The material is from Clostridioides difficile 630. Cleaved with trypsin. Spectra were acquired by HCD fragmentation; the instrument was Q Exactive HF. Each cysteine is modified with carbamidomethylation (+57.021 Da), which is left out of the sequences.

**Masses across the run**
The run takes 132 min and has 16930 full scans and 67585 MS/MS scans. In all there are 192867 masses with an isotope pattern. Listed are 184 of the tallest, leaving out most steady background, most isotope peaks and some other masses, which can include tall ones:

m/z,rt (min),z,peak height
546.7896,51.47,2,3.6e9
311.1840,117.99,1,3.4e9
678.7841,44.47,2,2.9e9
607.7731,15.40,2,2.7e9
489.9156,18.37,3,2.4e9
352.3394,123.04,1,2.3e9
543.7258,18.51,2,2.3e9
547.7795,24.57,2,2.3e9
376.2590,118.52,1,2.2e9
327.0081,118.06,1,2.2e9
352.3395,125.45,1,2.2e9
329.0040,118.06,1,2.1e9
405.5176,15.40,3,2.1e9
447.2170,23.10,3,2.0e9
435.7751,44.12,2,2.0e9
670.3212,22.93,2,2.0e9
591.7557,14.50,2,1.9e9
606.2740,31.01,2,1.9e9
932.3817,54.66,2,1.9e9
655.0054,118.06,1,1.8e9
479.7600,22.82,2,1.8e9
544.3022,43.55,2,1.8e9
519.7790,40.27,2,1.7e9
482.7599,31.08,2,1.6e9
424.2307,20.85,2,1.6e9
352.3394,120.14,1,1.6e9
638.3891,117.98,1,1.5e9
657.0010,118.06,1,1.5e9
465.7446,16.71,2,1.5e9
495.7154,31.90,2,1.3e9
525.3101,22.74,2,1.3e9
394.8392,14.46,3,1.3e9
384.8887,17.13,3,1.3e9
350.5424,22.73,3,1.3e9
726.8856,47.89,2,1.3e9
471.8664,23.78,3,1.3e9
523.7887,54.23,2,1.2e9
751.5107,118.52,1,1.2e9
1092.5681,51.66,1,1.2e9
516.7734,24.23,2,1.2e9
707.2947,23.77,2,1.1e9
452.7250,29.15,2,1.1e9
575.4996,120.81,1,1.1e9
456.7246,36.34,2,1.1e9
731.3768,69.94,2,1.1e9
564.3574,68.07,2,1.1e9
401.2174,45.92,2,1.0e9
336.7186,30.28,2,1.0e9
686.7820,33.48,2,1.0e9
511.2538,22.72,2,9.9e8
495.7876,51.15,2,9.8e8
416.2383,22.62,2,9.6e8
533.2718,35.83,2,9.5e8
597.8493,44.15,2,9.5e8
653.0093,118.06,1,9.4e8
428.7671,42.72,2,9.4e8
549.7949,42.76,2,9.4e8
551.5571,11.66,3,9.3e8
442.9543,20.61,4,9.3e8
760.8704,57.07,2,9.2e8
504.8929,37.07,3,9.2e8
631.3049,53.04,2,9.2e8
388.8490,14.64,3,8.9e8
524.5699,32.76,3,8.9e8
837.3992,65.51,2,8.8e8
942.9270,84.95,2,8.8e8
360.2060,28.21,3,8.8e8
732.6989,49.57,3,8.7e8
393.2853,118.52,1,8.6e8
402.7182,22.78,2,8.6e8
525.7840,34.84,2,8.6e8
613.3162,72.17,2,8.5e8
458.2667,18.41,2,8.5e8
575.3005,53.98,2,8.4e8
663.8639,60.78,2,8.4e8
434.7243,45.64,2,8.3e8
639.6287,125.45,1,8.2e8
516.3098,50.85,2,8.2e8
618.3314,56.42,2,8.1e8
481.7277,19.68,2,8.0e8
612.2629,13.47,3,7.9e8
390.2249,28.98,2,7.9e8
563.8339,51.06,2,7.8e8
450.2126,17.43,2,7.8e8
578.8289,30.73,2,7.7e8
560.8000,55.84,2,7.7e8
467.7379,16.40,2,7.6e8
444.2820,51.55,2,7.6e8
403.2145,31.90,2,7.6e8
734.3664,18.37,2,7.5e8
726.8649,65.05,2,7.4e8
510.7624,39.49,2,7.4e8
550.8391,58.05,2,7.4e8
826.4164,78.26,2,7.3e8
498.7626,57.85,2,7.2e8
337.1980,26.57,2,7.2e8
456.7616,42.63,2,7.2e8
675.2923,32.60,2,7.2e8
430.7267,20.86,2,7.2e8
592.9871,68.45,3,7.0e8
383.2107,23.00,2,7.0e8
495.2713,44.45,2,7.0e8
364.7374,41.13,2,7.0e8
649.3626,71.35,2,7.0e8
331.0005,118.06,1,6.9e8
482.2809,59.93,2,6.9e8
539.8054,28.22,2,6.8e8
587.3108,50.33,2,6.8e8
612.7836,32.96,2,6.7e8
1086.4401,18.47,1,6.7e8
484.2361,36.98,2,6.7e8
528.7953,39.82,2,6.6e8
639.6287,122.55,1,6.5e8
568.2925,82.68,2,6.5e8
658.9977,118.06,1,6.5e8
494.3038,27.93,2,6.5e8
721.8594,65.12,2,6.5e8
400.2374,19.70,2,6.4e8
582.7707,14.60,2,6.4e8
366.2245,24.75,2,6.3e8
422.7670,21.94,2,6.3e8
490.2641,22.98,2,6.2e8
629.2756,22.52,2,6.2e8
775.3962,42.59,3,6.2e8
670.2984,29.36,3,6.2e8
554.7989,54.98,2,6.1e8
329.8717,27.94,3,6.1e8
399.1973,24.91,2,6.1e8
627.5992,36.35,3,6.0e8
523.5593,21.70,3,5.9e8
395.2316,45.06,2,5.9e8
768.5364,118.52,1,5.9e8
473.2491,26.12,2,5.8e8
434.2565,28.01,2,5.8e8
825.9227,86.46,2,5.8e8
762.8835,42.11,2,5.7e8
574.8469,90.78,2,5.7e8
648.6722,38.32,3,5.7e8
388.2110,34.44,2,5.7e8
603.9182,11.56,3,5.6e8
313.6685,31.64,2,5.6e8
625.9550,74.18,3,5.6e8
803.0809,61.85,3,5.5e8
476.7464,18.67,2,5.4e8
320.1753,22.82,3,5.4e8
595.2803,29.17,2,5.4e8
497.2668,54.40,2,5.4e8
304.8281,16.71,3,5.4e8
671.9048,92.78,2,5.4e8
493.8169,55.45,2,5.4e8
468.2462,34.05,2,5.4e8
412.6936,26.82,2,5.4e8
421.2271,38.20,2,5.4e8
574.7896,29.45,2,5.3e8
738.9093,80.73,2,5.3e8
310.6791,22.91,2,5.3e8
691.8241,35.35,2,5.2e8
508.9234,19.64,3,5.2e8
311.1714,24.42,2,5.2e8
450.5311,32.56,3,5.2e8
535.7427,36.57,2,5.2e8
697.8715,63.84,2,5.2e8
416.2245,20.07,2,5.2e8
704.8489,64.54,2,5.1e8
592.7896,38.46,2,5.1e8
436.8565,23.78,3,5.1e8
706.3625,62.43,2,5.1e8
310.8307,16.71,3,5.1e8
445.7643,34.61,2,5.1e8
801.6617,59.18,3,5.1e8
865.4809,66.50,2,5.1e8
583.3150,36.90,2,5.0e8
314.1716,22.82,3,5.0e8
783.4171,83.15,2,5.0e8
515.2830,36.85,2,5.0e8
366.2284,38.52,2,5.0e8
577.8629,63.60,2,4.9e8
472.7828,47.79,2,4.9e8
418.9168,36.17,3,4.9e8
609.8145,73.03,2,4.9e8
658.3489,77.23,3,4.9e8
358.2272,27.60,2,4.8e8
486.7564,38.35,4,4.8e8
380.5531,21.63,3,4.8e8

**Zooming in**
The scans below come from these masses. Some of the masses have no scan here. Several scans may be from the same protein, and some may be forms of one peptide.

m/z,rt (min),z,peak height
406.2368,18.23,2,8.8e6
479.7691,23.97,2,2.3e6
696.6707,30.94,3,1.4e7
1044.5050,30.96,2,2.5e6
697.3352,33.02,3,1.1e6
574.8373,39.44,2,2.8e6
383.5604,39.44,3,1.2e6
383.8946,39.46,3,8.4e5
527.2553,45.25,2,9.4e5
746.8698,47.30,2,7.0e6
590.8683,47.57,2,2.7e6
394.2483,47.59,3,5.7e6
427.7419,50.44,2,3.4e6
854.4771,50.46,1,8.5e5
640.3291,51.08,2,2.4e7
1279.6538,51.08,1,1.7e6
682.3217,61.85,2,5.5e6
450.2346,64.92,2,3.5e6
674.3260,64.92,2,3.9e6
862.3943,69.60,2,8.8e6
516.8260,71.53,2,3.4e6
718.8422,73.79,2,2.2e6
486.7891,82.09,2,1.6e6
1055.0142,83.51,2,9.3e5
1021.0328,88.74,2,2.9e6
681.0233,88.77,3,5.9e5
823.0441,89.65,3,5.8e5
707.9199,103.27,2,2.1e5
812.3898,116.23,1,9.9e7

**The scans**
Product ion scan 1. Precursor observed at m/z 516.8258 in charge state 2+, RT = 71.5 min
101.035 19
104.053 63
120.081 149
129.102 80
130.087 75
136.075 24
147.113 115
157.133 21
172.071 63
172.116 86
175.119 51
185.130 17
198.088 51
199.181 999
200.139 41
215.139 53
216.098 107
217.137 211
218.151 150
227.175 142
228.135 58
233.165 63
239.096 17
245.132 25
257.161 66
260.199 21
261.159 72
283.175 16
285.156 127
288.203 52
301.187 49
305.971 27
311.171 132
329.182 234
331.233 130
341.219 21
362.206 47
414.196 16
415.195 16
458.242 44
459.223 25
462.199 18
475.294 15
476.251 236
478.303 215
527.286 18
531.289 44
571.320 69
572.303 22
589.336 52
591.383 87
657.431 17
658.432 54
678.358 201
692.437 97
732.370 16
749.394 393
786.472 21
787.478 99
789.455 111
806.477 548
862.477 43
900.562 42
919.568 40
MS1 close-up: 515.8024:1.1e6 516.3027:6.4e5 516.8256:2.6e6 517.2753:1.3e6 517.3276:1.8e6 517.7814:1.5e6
Ion assignments:
  147.113 y1 +K
  218.151 y2 +A
  331.233 y3 +I
  478.303 y4 +F
  591.383 y5 +I
  692.437 y6 +T
  806.477 y7 +N
  919.568 y8 +I
  227.175 b2 +LI
  341.219 b3 +N
  129.102 y1-H2O
  130.087 y1-NH3
  200.139 y2-H2O
  789.455 y7-NH3
  199.181 a2
  157.133 int(IA-CO)
  185.130 int(IA)
  198.088 int(NT-H2O)
  215.139 int(TI)
  216.098 int(NT)
  228.135 int(IN)
  233.165 int(IF-CO)
  261.159 int(IF)
  311.171 int(INT-H2O)
  329.182 int(INT)
  362.206 int(TIF)
  475.294 int(TIFI)
  476.251 int(NTIF)
  120.081 immonium F
Peptide call: LINTIFIAK (0.99)
Source protein: Synthetase (CD630_14030, Q18BS4)

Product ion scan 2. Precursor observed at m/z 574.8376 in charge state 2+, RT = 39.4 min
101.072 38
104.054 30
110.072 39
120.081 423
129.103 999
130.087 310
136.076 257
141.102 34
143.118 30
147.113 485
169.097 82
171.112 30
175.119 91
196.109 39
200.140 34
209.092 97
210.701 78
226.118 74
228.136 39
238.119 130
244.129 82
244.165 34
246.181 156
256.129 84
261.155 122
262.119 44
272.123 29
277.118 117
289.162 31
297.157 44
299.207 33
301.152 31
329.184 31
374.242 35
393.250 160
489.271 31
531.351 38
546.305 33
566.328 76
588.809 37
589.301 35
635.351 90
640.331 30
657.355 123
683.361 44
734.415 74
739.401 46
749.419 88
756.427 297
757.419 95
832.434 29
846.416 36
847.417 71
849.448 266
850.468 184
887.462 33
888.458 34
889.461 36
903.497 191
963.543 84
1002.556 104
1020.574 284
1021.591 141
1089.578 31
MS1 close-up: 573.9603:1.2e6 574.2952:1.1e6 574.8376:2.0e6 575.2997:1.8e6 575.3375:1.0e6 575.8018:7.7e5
Ion assignments:
  147.113 y1 +K
  246.181 y2 +V
  393.250 y3 +F
  749.419 y6 +EQV
  850.468 y7 +T
  963.543 y8 +L
  1020.574 y9 +G
  299.207 b3 +KGL
  657.355 b6 +TEQ
  329.184 b6²⁺
  756.427 b7 +V
  903.497 b8 +F
  1002.556 b9 +V
  129.103 y1-H2O
  130.087 y1-NH3
  169.097 b2-NH3
  640.331 b6-NH3
  739.401 b7-NH3
  566.328 precursor-NH3²⁺
  143.118 int(GL-CO)
  171.112 int(GL)
  200.140 int(QV-CO)
  228.136 int(QV)
  101.072 immonium Q
  120.081 immonium F
Peptide call: KGLTEQVFVK (0.99)
Source protein: Synthetase (CD630_14030, Q18BS4)

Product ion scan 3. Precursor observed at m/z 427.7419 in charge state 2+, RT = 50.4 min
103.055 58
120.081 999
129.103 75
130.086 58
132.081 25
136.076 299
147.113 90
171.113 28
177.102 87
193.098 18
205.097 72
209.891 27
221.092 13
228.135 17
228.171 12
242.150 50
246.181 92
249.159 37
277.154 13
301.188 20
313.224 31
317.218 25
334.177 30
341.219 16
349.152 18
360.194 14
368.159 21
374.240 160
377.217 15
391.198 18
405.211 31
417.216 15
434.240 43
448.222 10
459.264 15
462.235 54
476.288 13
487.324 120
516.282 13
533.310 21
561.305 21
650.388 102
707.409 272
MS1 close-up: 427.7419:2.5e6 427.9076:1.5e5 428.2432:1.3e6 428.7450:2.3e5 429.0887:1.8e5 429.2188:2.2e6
Ion assignments:
  147.113 y1 +K
  374.240 y3 +NL
  487.324 y4 +I
  650.388 y5 +Y
  707.409 y6 +G
  205.097 b2 +FG
  368.159 b3 +Y
  129.103 y1-H2O
  130.086 y1-NH3
  177.102 a2
  193.098 int(GY-CO)
  221.092 int(GY)
  228.135 int(IN)
  249.159 int(YI-CO)
  277.154 int(YI)
  334.177 int(GYI)
  341.219 int(INL)
  391.198 int(YIN)
  448.222 int(GYIN)
  120.081 immonium F
  136.076 immonium Y
Peptide call: FGYINLK (0.98)
Source protein: ABC-type transport system, cobalt-specific permease (cbiQ1, Q18D68)

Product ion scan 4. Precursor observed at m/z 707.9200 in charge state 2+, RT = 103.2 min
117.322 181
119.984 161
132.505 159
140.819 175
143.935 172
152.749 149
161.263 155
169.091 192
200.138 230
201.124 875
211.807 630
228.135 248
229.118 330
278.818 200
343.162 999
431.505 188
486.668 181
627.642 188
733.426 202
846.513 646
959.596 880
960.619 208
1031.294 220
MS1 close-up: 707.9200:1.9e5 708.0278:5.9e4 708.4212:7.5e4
Ion assignments:
  733.426 y7
  846.513 y8 +I
  959.596 y9 +I
  229.118 b2 +DI
  343.162 b3 +N
  201.124 a2
  200.138 int(IN-CO)
  228.135 int(IN)
Peptide call: DINIIITAIGIMK (0.90)
Source protein: Synthetase (CD630_14030, Q18BS4)

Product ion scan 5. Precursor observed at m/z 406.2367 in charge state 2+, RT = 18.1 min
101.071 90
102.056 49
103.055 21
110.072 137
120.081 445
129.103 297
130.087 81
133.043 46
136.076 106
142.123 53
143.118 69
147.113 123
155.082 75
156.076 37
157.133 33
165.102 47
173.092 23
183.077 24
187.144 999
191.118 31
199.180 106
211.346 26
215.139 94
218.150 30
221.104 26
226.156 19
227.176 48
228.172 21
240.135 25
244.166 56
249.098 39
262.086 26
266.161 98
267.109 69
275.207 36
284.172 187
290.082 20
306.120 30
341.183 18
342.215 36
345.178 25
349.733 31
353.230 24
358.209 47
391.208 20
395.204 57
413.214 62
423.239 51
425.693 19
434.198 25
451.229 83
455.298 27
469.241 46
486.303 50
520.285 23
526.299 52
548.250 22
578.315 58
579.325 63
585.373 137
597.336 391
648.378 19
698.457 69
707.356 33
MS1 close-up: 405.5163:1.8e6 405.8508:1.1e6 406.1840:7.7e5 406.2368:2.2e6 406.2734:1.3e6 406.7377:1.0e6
Ion assignments:
  147.113 y1 +K
  284.172 y2 +H
  413.214 y3 +E
  526.299 y4 +I
  597.336 y5 +A
  215.139 b2 +TI
  129.103 y1-H2O
  130.087 y1-NH3
  266.161 y2-H2O
  395.204 y3-H2O
  579.325 y5-H2O
  187.144 a2
  249.098 int(EH-H2O)
  267.109 int(EH)
  451.229 int(AIEH)
  102.056 immonium E
  110.072 immonium H
Peptide call: TIAIEHK (0.99)
Source protein: Synthetase (CD630_14030, Q18BS4)

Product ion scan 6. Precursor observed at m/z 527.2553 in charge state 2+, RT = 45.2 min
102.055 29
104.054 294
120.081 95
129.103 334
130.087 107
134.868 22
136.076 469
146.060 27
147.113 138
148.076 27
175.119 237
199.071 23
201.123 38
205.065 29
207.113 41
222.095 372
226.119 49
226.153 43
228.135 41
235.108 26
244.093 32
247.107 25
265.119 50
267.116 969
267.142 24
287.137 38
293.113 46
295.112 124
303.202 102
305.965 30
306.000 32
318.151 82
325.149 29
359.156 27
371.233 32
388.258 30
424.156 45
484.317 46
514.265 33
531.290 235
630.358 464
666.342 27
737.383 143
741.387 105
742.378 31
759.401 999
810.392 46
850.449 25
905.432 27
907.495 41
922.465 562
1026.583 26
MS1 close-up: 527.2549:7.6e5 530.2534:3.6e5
Ion assignments:
  175.119 y1 +R
  531.290 y4 +NLE
  630.358 y5 +V
  759.401 y6 +E
  922.465 y7 +Y
  295.112 b2 +MY
  424.156 b3 +E
  287.137 y2-NH3
  514.265 y4-NH3
  741.387 y6-H2O
  742.378 y6-NH3
  905.432 y7-NH3
  267.116 a2
  228.135 int(NL)
  265.119 int(YE-CO)
  293.113 int(YE)
  102.055 immonium E
  104.054 immonium M
  136.076 immonium Y
Peptide call: MYEVNLER (0.99)
Source protein: Synthetase (CD630_14030, Q18BS4)

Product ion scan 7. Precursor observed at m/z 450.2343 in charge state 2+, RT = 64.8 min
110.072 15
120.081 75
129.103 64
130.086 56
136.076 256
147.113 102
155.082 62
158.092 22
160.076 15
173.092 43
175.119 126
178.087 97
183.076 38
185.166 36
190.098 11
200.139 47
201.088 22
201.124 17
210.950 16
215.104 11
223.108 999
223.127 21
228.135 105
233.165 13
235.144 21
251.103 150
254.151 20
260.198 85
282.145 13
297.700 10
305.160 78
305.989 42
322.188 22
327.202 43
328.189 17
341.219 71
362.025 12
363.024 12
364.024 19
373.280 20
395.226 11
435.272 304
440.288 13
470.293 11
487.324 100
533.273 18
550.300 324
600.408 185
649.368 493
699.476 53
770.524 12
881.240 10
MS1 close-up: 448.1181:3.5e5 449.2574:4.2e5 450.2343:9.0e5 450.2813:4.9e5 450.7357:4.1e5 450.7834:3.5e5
Ion assignments:
  175.119 y1 +R
  322.188 y2 +F
  435.272 y3 +L
  550.300 y4 +D
  649.368 y5 +V
  251.103 b2 +SY
  158.092 y1-NH3
  305.160 y2-NH3
  533.273 y4-NH3
  223.108 a2
  215.104 int(VD)
  328.189 int(VDL)
  120.081 immonium F
  136.076 immonium Y
Peptide call: SYVDLFR (0.99)
Source protein: Synthetase (CD630_14030, Q18BS4)
Probably co-isolated: EAVLNILK [z=2] - y1 147.113, b2 201.088, y2 260.198, y3 373.280, y4 487.324, y5 600.408, y6 699.476

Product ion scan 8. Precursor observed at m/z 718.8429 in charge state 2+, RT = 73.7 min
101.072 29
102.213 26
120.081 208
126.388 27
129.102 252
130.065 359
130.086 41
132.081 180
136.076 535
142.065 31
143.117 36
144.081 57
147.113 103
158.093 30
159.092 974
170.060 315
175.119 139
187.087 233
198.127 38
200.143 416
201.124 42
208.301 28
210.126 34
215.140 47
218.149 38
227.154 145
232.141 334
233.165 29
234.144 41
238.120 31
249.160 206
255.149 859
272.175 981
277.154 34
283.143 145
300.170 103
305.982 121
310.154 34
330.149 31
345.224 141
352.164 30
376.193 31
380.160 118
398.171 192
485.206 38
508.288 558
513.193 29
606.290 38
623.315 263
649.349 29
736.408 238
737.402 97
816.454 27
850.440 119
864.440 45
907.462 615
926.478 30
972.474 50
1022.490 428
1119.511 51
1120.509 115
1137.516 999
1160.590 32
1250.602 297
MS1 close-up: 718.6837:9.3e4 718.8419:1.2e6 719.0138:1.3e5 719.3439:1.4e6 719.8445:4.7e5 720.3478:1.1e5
Ion assignments:
  175.119 y1 +R
  232.141 y2 +G
  345.224 y3 +I
  508.288 y4 +Y
  623.315 y5 +D
  850.440 y7 +NL
  907.462 y8 +G
  1022.490 y9 +D
  1137.516 y10 +D
  1250.602 y11 +L
  300.170 b2 +WL
  158.093 y1-NH3
  606.290 y5-NH3
  1119.511 y10-H2O
  272.175 a2
  249.160 int(YI-CO)
  277.154 int(YI)
  136.076 immonium Y
  159.092 immonium W
Peptide call: WLDDGNLDYIGR (0.99)
Source protein: Synthetase (CD630_14030, Q18BS4)

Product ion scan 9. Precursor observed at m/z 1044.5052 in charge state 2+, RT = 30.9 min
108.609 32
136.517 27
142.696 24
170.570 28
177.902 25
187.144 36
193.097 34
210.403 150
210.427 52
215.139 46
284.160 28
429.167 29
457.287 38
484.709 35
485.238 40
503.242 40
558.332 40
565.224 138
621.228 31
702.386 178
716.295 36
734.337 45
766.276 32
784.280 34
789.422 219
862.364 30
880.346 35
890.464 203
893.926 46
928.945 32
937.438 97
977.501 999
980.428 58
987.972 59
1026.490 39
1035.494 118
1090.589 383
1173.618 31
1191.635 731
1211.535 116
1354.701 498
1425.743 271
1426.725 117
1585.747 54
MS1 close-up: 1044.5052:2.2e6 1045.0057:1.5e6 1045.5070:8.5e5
Ion assignments:
  457.287 y4
  558.332 y5 +T
  702.386 y7 +GS
  789.422 y8 +S
  890.464 y9 +T
  977.501 y10 +S
  1090.589 y11 +I
  1191.635 y12 +T
  1354.701 y13 +Y
  1425.743 y14 +A
  1585.747 y15 +C
  893.926 y17²⁺ +SN
  937.438 y18²⁺ +S
  987.972 y19²⁺ +T
  215.139 b2 +IT
  503.242 b5 +SSN
  1173.618 y12-H2O
  284.160 b3-H2O
  485.238 b5-H2O
  716.295 b7-H2O
  880.346 b8-NH3
  980.428 b9-H2O
  187.144 a2
  1035.494 precursor-H2O²⁺
Peptide call: ITSSNCAYTISTSGSTGRPK (0.99)
Source protein: Synthetase (CD630_14030, Q18BS4)

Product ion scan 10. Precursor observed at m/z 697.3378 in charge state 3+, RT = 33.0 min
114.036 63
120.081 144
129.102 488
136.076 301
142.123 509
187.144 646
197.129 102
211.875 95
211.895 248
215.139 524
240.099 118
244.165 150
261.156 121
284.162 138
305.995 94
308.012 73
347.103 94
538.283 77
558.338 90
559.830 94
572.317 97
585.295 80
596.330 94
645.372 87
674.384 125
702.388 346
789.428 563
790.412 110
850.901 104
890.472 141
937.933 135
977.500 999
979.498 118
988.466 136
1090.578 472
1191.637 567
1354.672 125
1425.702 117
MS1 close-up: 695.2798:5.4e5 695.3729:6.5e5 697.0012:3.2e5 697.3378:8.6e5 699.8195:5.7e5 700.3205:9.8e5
Ion assignments:
  244.165 y2 +PK
  558.338 y5 +TGR
  645.372 y6 +S
  702.388 y7 +G
  789.428 y8 +S
  890.472 y9 +T
  977.500 y10 +S
  1090.578 y11 +I
  1191.637 y12 +T
  596.330 y12²⁺
  1354.672 y13 +Y
  850.901 y16²⁺ +N[+0.9840]CA
  937.933 y18²⁺ +SS
  988.466 y19²⁺ +T
  215.139 b2 +IT
  129.102 y1-H2O
  197.129 b2-H2O
  284.162 b3-H2O
  187.144 a2
  347.103 int(N[+0.9840]CA)
  136.076 immonium Y
Peptide call: ITSSN[+0.9840]CAYTISTSGSTGRPK isolated at M+1 (0.90)
Source protein: Synthetase (CD630_14030, Q18BS4)

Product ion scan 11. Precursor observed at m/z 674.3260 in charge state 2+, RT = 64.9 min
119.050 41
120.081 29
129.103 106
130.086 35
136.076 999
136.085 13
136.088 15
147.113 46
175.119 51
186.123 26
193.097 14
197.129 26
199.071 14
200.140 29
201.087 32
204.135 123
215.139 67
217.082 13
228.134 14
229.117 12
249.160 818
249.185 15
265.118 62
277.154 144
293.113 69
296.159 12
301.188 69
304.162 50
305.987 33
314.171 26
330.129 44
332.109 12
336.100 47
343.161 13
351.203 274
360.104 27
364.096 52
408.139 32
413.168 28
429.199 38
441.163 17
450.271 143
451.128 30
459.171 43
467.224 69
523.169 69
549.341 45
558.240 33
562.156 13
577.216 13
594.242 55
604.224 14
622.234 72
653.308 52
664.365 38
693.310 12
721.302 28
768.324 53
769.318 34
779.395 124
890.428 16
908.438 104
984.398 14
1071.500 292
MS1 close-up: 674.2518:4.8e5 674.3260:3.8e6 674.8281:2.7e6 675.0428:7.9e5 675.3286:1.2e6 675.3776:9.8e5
Ion assignments:
  147.113 y1 +K
  204.135 y2 +G
  351.203 y3 +F
  450.271 y4 +V
  549.341 y5 +V
  664.365 y6 +D
  779.395 y7 +D
  908.438 y8 +E
  1071.500 y9 +Y
  277.154 b2 +YI
  129.103 y1-H2O
  130.086 y1-NH3
  186.123 y2-H2O
  890.428 y8-H2O
  249.160 a2
  265.118 int(YE-CO)
  293.113 int(YE)
  314.171 int(DVV)
  330.129 int(DDV)
  360.104 int(EDD)
  408.139 int(YED)
  429.199 int(DDVV)
  459.171 int(EDDV)
  523.169 int(YEDD)
  120.081 immonium F
  136.076 immonium Y
Peptide call: YIYEDDVVFGK (0.99)
Source protein: Synthetase (CD630_14030, Q18BS4)

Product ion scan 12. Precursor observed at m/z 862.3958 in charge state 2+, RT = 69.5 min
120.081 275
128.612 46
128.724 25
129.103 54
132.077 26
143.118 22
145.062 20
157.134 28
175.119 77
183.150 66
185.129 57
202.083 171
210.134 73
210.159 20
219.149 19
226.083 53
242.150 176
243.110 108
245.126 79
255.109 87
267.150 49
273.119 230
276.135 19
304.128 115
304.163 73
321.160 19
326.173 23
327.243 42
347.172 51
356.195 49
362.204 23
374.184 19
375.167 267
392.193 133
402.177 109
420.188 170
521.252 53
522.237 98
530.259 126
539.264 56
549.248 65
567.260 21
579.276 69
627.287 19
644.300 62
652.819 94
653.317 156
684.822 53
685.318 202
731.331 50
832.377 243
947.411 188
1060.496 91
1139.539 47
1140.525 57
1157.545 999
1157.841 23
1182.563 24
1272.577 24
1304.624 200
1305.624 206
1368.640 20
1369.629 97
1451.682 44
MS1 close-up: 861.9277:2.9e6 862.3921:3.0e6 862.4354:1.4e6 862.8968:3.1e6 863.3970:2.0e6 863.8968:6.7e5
Ion assignments:
  175.119 y1 +R
  304.163 y2 +E
  530.259 y4 +PE
  644.300 y5 +N
  731.331 y6 +S
  832.377 y7 +T
  947.411 y8 +D
  1060.496 y9 +I
  1157.545 y10 +P
  579.276 y10²⁺
  1304.624 y11 +F
  652.819 y11²⁺
  1451.682 y12 +F
  145.062 b2 +SG
  202.083 b3 +G
  273.119 b4 +A
  420.188 b5 +F
  567.260 b6 +F
  522.237 y9-NH3²⁺
  1139.539 y10-H2O
  1140.525 y10-NH3
  255.109 b4-H2O
  402.177 b5-H2O
  549.248 b6-H2O
  245.126 a4
  392.193 a5
  539.264 a6
  276.135 int(GAF)
  326.173 int(PID)
  120.081 immonium F
  1305.624 y11 13C
Peptide call: SGGAFFPIDTSNPEER (0.99)
Source protein: Synthetase (CD630_14030, Q18BS4)

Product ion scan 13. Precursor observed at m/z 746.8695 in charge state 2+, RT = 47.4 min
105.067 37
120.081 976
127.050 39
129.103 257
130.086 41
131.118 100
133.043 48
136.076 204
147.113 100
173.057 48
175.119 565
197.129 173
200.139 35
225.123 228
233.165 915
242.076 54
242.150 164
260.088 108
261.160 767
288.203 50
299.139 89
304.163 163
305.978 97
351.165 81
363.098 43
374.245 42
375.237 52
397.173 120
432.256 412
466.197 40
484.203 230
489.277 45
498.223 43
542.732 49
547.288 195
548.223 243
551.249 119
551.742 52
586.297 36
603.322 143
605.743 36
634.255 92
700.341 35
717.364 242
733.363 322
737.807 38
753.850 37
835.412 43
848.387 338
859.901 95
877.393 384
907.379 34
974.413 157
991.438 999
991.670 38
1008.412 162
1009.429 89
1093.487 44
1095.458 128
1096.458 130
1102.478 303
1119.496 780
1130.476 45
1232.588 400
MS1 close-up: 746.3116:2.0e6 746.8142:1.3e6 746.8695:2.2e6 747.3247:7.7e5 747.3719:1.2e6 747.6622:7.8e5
Ion assignments:
  175.119 y1 +R
  288.203 y2 +L
  375.237 y3 +S
  489.277 y4 +N
  603.322 y5 +N
  717.364 y6 +N
  877.393 y7 +C
  991.438 y8 +N
  1119.496 y9 +Q
  1232.588 y10 +I
  261.160 b2 +LF
  374.245 b3 +I
  586.297 y5-NH3
  700.341 y6-NH3
  974.413 y8-NH3
  1102.478 y9-NH3
  551.249 y9-H2O²⁺
  551.742 y9-NH3²⁺
  233.165 a2
  242.150 int(IQ)
  120.081 immonium F
  133.043 immonium C(cam)
Peptide call: LFIQNCNNNSLR (0.99)
Source protein: Synthetase (CD630_14030, Q18BS4)

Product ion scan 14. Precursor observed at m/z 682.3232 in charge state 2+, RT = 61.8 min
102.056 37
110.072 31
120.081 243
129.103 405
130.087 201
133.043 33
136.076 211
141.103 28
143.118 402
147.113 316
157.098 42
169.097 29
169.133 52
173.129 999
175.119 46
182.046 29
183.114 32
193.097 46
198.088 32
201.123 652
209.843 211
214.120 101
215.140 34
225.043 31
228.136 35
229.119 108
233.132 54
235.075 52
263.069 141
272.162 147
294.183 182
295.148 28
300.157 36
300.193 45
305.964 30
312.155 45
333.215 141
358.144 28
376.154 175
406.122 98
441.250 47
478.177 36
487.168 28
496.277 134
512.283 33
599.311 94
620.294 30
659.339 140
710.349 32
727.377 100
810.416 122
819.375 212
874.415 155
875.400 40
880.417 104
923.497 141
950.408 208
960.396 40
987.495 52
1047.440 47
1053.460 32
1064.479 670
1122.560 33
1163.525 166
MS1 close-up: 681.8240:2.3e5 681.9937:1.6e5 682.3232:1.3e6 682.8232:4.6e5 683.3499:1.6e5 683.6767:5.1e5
Ion assignments:
  147.113 y1 +K
  333.215 y3 +SV
  496.277 y4 +Y
  659.339 y5 +Y
  819.375 y6 +C
  950.408 y7 +M
  1163.525 y9 +VN
  201.123 b2 +SL
  300.193 b3 +V
  129.103 y1-H2O
  130.087 y1-NH3
  1047.440 y8-NH3
  183.114 b2-H2O
  173.129 a2
  214.120 int(VN)
  406.122 int(NMC)
  487.168 int(CYY)
  133.043 immonium C(cam)
  136.076 immonium Y
Peptide call: SLVNMCYYSVK (0.99)
Source protein: Synthetase (CD630_14030, Q18BS4)

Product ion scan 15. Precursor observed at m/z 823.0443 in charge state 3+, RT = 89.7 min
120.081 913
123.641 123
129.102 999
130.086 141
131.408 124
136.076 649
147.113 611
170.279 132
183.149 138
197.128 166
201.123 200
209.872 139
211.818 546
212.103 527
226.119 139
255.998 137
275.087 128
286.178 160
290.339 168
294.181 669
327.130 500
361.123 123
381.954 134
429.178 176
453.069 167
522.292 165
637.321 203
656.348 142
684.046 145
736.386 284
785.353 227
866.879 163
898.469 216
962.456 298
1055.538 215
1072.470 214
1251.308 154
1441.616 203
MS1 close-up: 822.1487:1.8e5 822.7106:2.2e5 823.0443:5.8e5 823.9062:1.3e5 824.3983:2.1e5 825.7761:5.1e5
Ion assignments:
  147.113 y1 +K
  294.181 y2 +F
  197.128 y3²⁺ +V
  522.292 y4 +E
  637.321 y5 +D
  736.386 y6 +V
  1441.616 y12
  785.353 y13²⁺ +K
  866.879 y14²⁺ +Y
  129.102 y1-H2O
  130.086 y1-NH3
  183.149 a2
  212.103 int(PN)
  327.130 int(PND)
  120.081 immonium F
  136.076 immonium Y
Peptide call: IPNDFFYKDCSDEVVDEVFK isolated at M+1 (0.90)
Source protein: Synthetase (CD630_14030, Q18BS4)

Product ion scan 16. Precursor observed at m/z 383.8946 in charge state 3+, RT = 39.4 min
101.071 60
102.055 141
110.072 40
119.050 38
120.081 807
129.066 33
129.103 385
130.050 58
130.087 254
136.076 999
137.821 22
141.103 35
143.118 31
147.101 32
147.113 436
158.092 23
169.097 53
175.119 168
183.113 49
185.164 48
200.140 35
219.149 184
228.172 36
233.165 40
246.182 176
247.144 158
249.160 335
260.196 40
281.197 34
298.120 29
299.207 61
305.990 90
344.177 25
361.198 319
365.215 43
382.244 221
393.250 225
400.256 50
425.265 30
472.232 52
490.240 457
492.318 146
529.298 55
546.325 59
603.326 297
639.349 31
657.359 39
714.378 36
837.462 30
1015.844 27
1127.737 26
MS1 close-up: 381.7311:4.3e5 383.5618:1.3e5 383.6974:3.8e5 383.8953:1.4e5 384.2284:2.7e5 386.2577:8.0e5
Ion assignments:
  147.113 y1 +K
  246.182 y2 +V
  393.250 y3 +F
  492.318 y4 +V
  299.207 b3 +KGL
  400.256 b4 +T
  529.298 b5 +E
  657.359 b6 +Q
  129.103 y1-H2O
  130.087 y1-NH3
  228.172 y2-H2O
  169.097 b2-NH3
  281.197 b3-H2O
  141.103 b3-H2O²⁺
  382.244 b4-H2O
  639.349 b6-H2O
  101.071 immonium Q
  102.055 immonium E
  120.081 immonium F
Peptide call: KGLTEQVFVK isolated at M+1 (0.99)
Source protein: Synthetase (CD630_14030, Q18BS4)

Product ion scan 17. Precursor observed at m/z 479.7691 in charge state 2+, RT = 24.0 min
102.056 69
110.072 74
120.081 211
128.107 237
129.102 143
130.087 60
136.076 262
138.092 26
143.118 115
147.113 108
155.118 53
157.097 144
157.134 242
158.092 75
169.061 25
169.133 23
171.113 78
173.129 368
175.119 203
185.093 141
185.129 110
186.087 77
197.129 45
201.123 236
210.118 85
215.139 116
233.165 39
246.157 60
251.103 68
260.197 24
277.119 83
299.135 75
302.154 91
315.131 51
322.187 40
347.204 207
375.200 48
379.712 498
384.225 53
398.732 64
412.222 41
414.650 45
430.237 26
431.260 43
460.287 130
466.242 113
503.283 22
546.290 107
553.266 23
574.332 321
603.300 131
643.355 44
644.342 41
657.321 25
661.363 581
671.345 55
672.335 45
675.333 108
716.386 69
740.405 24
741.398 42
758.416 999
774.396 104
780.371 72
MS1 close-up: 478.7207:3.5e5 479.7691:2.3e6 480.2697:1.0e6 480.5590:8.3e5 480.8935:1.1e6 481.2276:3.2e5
Ion assignments:
  175.119 y1 +R
  347.204 y3 +AT
  460.287 y4 +I
  574.332 y5 +N
  661.363 y6 +S
  758.416 y7 +P
  379.712 y7²⁺
  430.237 y8²⁺ +T
  201.123 b2 +VT
  158.092 y1-NH3
  643.355 y6-H2O
  644.342 y6-NH3
  740.405 y7-H2O
  741.398 y7-NH3
  173.129 a2
  157.097 int(PS-CO)
  185.093 int(PS)
  299.135 int(PSN)
  412.222 int(PSNI)
Peptide call: VTPSNIATR (0.99)
Source protein: Synthetase (CD630_14030, Q18BS4)
Probably co-isolated: AIVEDGQVK [z=2] - y1 147.113, b2 185.129, y4 431.260, y5 546.290, y6 675.333, y7 774.396

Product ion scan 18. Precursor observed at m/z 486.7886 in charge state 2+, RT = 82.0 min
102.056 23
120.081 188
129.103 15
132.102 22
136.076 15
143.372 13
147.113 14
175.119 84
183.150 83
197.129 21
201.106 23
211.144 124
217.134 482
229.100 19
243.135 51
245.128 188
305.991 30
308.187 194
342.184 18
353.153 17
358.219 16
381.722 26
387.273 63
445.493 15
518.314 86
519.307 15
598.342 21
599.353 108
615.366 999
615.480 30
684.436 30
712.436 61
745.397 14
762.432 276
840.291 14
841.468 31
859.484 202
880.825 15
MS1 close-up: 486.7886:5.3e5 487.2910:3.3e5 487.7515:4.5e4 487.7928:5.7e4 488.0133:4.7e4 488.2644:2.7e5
Ion assignments:
  175.119 y1 +R
  387.273 y3 +IV
  518.314 y4 +M
  615.366 y5 +P
  308.187 y5²⁺
  762.432 y6 +F
  381.722 y6²⁺
  859.484 y7 +P
  211.144 b2 +IP
  598.342 y5-NH3
  183.150 a2
  201.106 int(PM-CO)
  217.134 int(PF-CO)
  229.100 int(PM)
  245.128 int(PF)
  342.184 int(PFP)
  120.081 immonium F
Peptide call: IPFPMIVR (0.99)
Source protein: Conjugative transposon protein Tn5397,CTn3-Orf8 (CD630_05101, Q188V4)

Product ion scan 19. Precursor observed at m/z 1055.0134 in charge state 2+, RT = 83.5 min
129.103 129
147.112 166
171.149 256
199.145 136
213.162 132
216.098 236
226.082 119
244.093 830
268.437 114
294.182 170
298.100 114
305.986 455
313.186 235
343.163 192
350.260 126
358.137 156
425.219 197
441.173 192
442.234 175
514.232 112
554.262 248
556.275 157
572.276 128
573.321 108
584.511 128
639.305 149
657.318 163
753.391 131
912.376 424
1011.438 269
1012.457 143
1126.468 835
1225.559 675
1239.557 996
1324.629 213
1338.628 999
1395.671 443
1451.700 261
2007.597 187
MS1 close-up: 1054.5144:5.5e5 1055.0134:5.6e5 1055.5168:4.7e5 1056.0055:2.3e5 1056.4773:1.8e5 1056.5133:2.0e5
Ion assignments:
  147.112 y1 +K
  294.182 y2 +F
  425.219 y3 +M
  554.262 y4 +E
  912.376 y7 +NDE
  1011.438 y8 +V
  1126.468 y9 +D
  1239.557 y10 +L
  1338.628 y11 +V
  1451.700 y12 +I
  199.145 b2 +VV
  313.186 b3 +N
  442.234 b4 +E
  556.275 b5 +N
  657.318 b6 +T
  129.103 y1-H2O
  639.305 b6-H2O
  171.149 a2
  216.098 int(NT)
  226.082 int(NE-H2O)
  244.093 int(NE)
  343.163 int(VNE)
  358.137 int(NEN)
Peptide call: VVNENTIVLDVNDEEMFK isolated at M+1 (0.99)
Source protein: Synthetase (CD630_14030, Q18BS4)

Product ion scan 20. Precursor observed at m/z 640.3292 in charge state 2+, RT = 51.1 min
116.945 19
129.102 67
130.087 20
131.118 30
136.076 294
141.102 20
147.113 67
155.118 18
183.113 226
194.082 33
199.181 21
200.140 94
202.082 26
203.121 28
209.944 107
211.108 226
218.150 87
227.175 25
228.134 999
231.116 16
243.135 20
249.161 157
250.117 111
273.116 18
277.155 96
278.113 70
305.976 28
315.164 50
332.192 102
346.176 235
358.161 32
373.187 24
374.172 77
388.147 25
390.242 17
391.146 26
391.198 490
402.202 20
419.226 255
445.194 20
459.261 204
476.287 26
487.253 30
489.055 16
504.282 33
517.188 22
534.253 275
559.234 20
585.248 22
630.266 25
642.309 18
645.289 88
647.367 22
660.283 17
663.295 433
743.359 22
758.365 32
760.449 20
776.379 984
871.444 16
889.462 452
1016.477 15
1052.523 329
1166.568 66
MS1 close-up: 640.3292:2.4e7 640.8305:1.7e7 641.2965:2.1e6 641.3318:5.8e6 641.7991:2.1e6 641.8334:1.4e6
Ion assignments:
  147.113 y1 +K
  218.150 y2 +A
  332.192 y3 +N
  419.226 y4 +S
  534.253 y5 +D
  663.295 y6 +E
  776.379 y7 +L
  889.462 y8 +L
  1052.523 y9 +Y
  1166.568 y10 +N
  228.134 b2 +LN
  391.198 b3 +Y
  504.282 b4 +L
  129.102 y1-H2O
  130.087 y1-NH3
  315.164 y3-NH3
  402.202 y4-NH3
  645.289 y6-H2O
  758.365 y7-H2O
  211.108 b2-NH3
  373.187 b3-H2O
  374.172 b3-NH3
  487.253 b4-NH3
  200.140 a2
  476.287 a4
  199.181 int(LL-CO)
  202.082 int(SN)
  227.175 int(LL)
  243.135 int(LE)
  249.161 int(YL-CO)
  250.117 int(NY-CO)
  277.155 int(YL)
  278.113 int(NY)
  358.161 int(LED)
  388.147 int(DSNA)
  445.194 int(LEDS)
  136.076 immonium Y
Peptide call: LNYLLEDSNAK (0.99)
Source protein: Synthetase (CD630_14030, Q18BS4)

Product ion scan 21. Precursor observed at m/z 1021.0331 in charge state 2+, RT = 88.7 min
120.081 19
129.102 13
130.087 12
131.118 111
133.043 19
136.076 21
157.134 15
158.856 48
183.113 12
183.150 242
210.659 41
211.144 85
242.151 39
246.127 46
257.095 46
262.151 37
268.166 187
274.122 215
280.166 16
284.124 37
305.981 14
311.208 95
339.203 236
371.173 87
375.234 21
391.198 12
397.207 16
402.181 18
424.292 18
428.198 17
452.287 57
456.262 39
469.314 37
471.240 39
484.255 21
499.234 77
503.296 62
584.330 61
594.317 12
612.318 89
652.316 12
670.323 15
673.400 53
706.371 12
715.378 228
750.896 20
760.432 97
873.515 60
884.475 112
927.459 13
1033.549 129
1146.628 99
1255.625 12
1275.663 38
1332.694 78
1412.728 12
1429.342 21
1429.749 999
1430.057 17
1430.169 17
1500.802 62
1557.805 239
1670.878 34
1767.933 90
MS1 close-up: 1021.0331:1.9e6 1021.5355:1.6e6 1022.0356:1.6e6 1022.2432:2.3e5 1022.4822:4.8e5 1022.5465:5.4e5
Ion assignments:
  262.151 y2 +SR
  375.234 y3 +I
  503.296 y4 +Q
  673.400 y6 +GI
  760.432 y7 +S
  873.515 y8 +L
  1033.549 y9 +C
  1146.628 y10 +L
  1275.663 y11 +E
  1332.694 y12 +G
  1429.749 y13 +P
  715.378 y13²⁺
  750.896 y14²⁺ +A
  1557.805 y15 +G
  1670.878 y16 +I
  1767.933 y17 +P
  884.475 y17²⁺
  274.122 b2 +LC
  371.173 b3 +P
  484.255 b4 +I
  612.318 b6 +GA
  1412.728 y13-NH3
  706.371 y13-H2O²⁺
  246.127 a2
  456.262 a4
  183.150 int(PI-CO)
  211.144 int(PI)
  242.151 int(IQ)
  268.166 int(PIG)
  284.124 int(PGE)
  339.203 int(PIGA)
  397.207 int(PGEL)
  428.198 int(CPIG)
  670.323 int(PGELCL)
  133.043 immonium C(cam)
Peptide call: LCPIGAPGELCLSGIQISR (0.99)
Source protein: Synthetase (CD630_14030, Q18BS4)

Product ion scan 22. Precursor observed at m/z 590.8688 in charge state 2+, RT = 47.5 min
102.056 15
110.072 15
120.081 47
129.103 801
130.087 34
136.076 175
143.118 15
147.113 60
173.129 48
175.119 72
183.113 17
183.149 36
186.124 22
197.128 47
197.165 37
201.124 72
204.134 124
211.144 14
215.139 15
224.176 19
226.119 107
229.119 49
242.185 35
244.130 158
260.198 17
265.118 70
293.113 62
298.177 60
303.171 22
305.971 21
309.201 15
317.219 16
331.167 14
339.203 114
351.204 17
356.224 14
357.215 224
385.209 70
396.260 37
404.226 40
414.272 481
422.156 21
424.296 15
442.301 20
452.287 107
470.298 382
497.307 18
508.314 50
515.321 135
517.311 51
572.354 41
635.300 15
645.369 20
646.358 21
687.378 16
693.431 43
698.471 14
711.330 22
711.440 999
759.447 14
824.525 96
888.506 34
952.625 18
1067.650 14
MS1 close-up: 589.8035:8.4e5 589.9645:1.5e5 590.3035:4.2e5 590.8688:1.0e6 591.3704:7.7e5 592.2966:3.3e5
Ion assignments:
  147.113 y1 +K
  204.134 y2 +G
  317.219 y3 +I
  414.272 y4 +P
  515.321 y5 +T
  711.440 y7 +PV
  356.224 y7²⁺
  824.525 y8 +I
  952.625 y9 +K
  1067.650 y10 +D
  229.119 b2 +ID
  357.215 b3 +K
  470.298 b4 +I
  129.103 y1-H2O
  130.087 y1-NH3
  186.124 y2-H2O
  396.260 y4-H2O
  497.307 y5-H2O
  693.431 y7-H2O
  339.203 b3-H2O
  452.287 b4-H2O
  201.124 a2
  442.301 a4
  183.149 int(IP-CO)
  197.128 int(PV)
  211.144 int(IP)
  242.185 int(KI)
  244.130 int(DK)
  298.177 int(PVT)
  508.314 int(PVTPI)
Peptide call: IDKIPVTPIGK (0.99)
Source protein: Synthetase (CD630_14030, Q18BS4)

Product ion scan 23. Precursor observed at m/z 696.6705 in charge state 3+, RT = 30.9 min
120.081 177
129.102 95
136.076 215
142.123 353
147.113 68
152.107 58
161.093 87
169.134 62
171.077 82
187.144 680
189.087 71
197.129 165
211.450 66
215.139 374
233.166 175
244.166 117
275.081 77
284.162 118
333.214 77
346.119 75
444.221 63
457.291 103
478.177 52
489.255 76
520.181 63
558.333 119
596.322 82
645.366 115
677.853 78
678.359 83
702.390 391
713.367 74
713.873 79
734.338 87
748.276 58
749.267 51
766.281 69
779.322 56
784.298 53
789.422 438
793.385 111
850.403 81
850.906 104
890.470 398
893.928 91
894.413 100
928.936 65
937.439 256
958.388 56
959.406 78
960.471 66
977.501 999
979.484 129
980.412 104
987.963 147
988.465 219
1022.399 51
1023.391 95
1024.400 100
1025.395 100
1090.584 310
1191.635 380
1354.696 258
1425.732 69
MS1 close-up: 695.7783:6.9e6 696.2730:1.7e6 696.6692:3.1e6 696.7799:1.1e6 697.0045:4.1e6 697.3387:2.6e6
The same neutral mass as scan 9, at another charge and at about the same time. Recurring here: that scan's y10, y11, y12, y13, y14, y17²⁺, y18²⁺ and y19²⁺.
Ion assignments:
  147.113 y1 +K
  244.166 y2 +P
  457.291 y4 +GR
  558.333 y5 +T
  645.366 y6 +S
  702.390 y7 +G
  789.422 y8 +S
  890.470 y9 +T
  977.501 y10 +S
  489.255 y10²⁺
  1090.584 y11 +I
  1191.635 y12 +T
  596.322 y12²⁺
  1354.696 y13 +Y
  677.853 y13²⁺
  1425.732 y14 +A
  713.367 y14²⁺
  793.385 y15²⁺ +C
  850.403 y16²⁺ +N
  893.928 y17²⁺ +S
  937.439 y18²⁺ +S
  987.963 y19²⁺ +T
  215.139 b2 +IT
  129.102 y1-H2O
  960.471 y10-NH3
  928.936 y18-NH3²⁺
  197.129 b2-H2O
  284.162 b3-H2O
  980.412 b9-H2O
  187.144 a2
  161.093 int(TS-CO)
  171.077 int(TS-H2O)
  189.087 int(TS)
  275.081 int(NC)
  346.119 int(NCA)
  136.076 immonium Y
  678.359 y13²⁺ 13C
  713.873 y14²⁺ 13C
  850.906 y16²⁺ 13C
  988.465 y19²⁺ 13C
Peptide call: ITSSNCAYTISTSGSTGRPK (0.99)
Source protein: Synthetase (CD630_14030, Q18BS4)

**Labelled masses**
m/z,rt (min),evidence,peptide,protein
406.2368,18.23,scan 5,TIAIEHK,Synthetase (Q18BS4)
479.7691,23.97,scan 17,VTPSNIATR,Synthetase (Q18BS4)
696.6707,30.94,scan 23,ITSSNCAYTISTSGSTGRPK,Synthetase (Q18BS4)
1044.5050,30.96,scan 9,ITSSNCAYTISTSGSTGRPK,Synthetase (Q18BS4)
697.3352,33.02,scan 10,ITSSN[+0.9840]CAYTISTSGSTGRPK isolated at M+1,Synthetase (Q18BS4)
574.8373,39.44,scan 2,KGLTEQVFVK,Synthetase (Q18BS4)
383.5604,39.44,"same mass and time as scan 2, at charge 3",KGLTEQVFVK,Synthetase (Q18BS4)
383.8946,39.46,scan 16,KGLTEQVFVK isolated at M+1,Synthetase (Q18BS4)
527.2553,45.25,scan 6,MYEVNLER,Synthetase (Q18BS4)
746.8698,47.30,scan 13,LFIQNCNNNSLR,Synthetase (Q18BS4)
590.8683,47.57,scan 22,IDKIPVTPIGK,Synthetase (Q18BS4)
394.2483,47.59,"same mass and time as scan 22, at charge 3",IDKIPVTPIGK,Synthetase (Q18BS4)
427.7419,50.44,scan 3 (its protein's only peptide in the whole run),FGYINLK,cbiQ1 (rests on one peptide)
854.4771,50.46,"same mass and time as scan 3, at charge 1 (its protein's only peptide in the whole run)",FGYINLK,cbiQ1 (rests on one peptide)
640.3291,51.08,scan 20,LNYLLEDSNAK,Synthetase (Q18BS4)
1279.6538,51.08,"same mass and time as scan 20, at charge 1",LNYLLEDSNAK,Synthetase (Q18BS4)
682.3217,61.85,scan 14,SLVNMCYYSVK,Synthetase (Q18BS4)
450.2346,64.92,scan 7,SYVDLFR,Synthetase (Q18BS4)
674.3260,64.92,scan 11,YIYEDDVVFGK,Synthetase (Q18BS4)
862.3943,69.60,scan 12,SGGAFFPIDTSNPEER,Synthetase (Q18BS4)
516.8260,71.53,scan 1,LINTIFIAK,Synthetase (Q18BS4)
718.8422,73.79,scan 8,WLDDGNLDYIGR,Synthetase (Q18BS4)
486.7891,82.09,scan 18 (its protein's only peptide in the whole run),IPFPMIVR,"Conjugative transposon protein Tn5397,CTn3-Orf8 (Q188V4) (rests on one peptide)"
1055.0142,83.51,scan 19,VVNENTIVLDVNDEEMFK isolated at M+1,Synthetase (Q18BS4)
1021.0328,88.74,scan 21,LCPIGAPGELCLSGIQISR,Synthetase (Q18BS4)
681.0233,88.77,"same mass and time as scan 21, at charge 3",LCPIGAPGELCLSGIQISR,Synthetase (Q18BS4)
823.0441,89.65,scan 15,IPNDFFYKDCSDEVVDEVFK isolated at M+1,Synthetase (Q18BS4)
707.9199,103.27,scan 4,DINIIITAIGIMK,Synthetase (Q18BS4)
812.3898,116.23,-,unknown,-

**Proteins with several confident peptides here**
- Scans 1, 2, 4, 5, 6, 7, 8, 9, 10, 11, 12, 13, 14, 15, 16, 17, 19, 20, 21, 22 and 23: 18 peptides of Synthetase (CD630_14030, Q18BS4). These scans cover residues 1-8, 26-45, 80-90, 142-150, 245-251, 256-264, 304-343, 355-372, 381-418, 488-499, 563-581, 587-596, 617-628 and 711-721 of its 729 residues.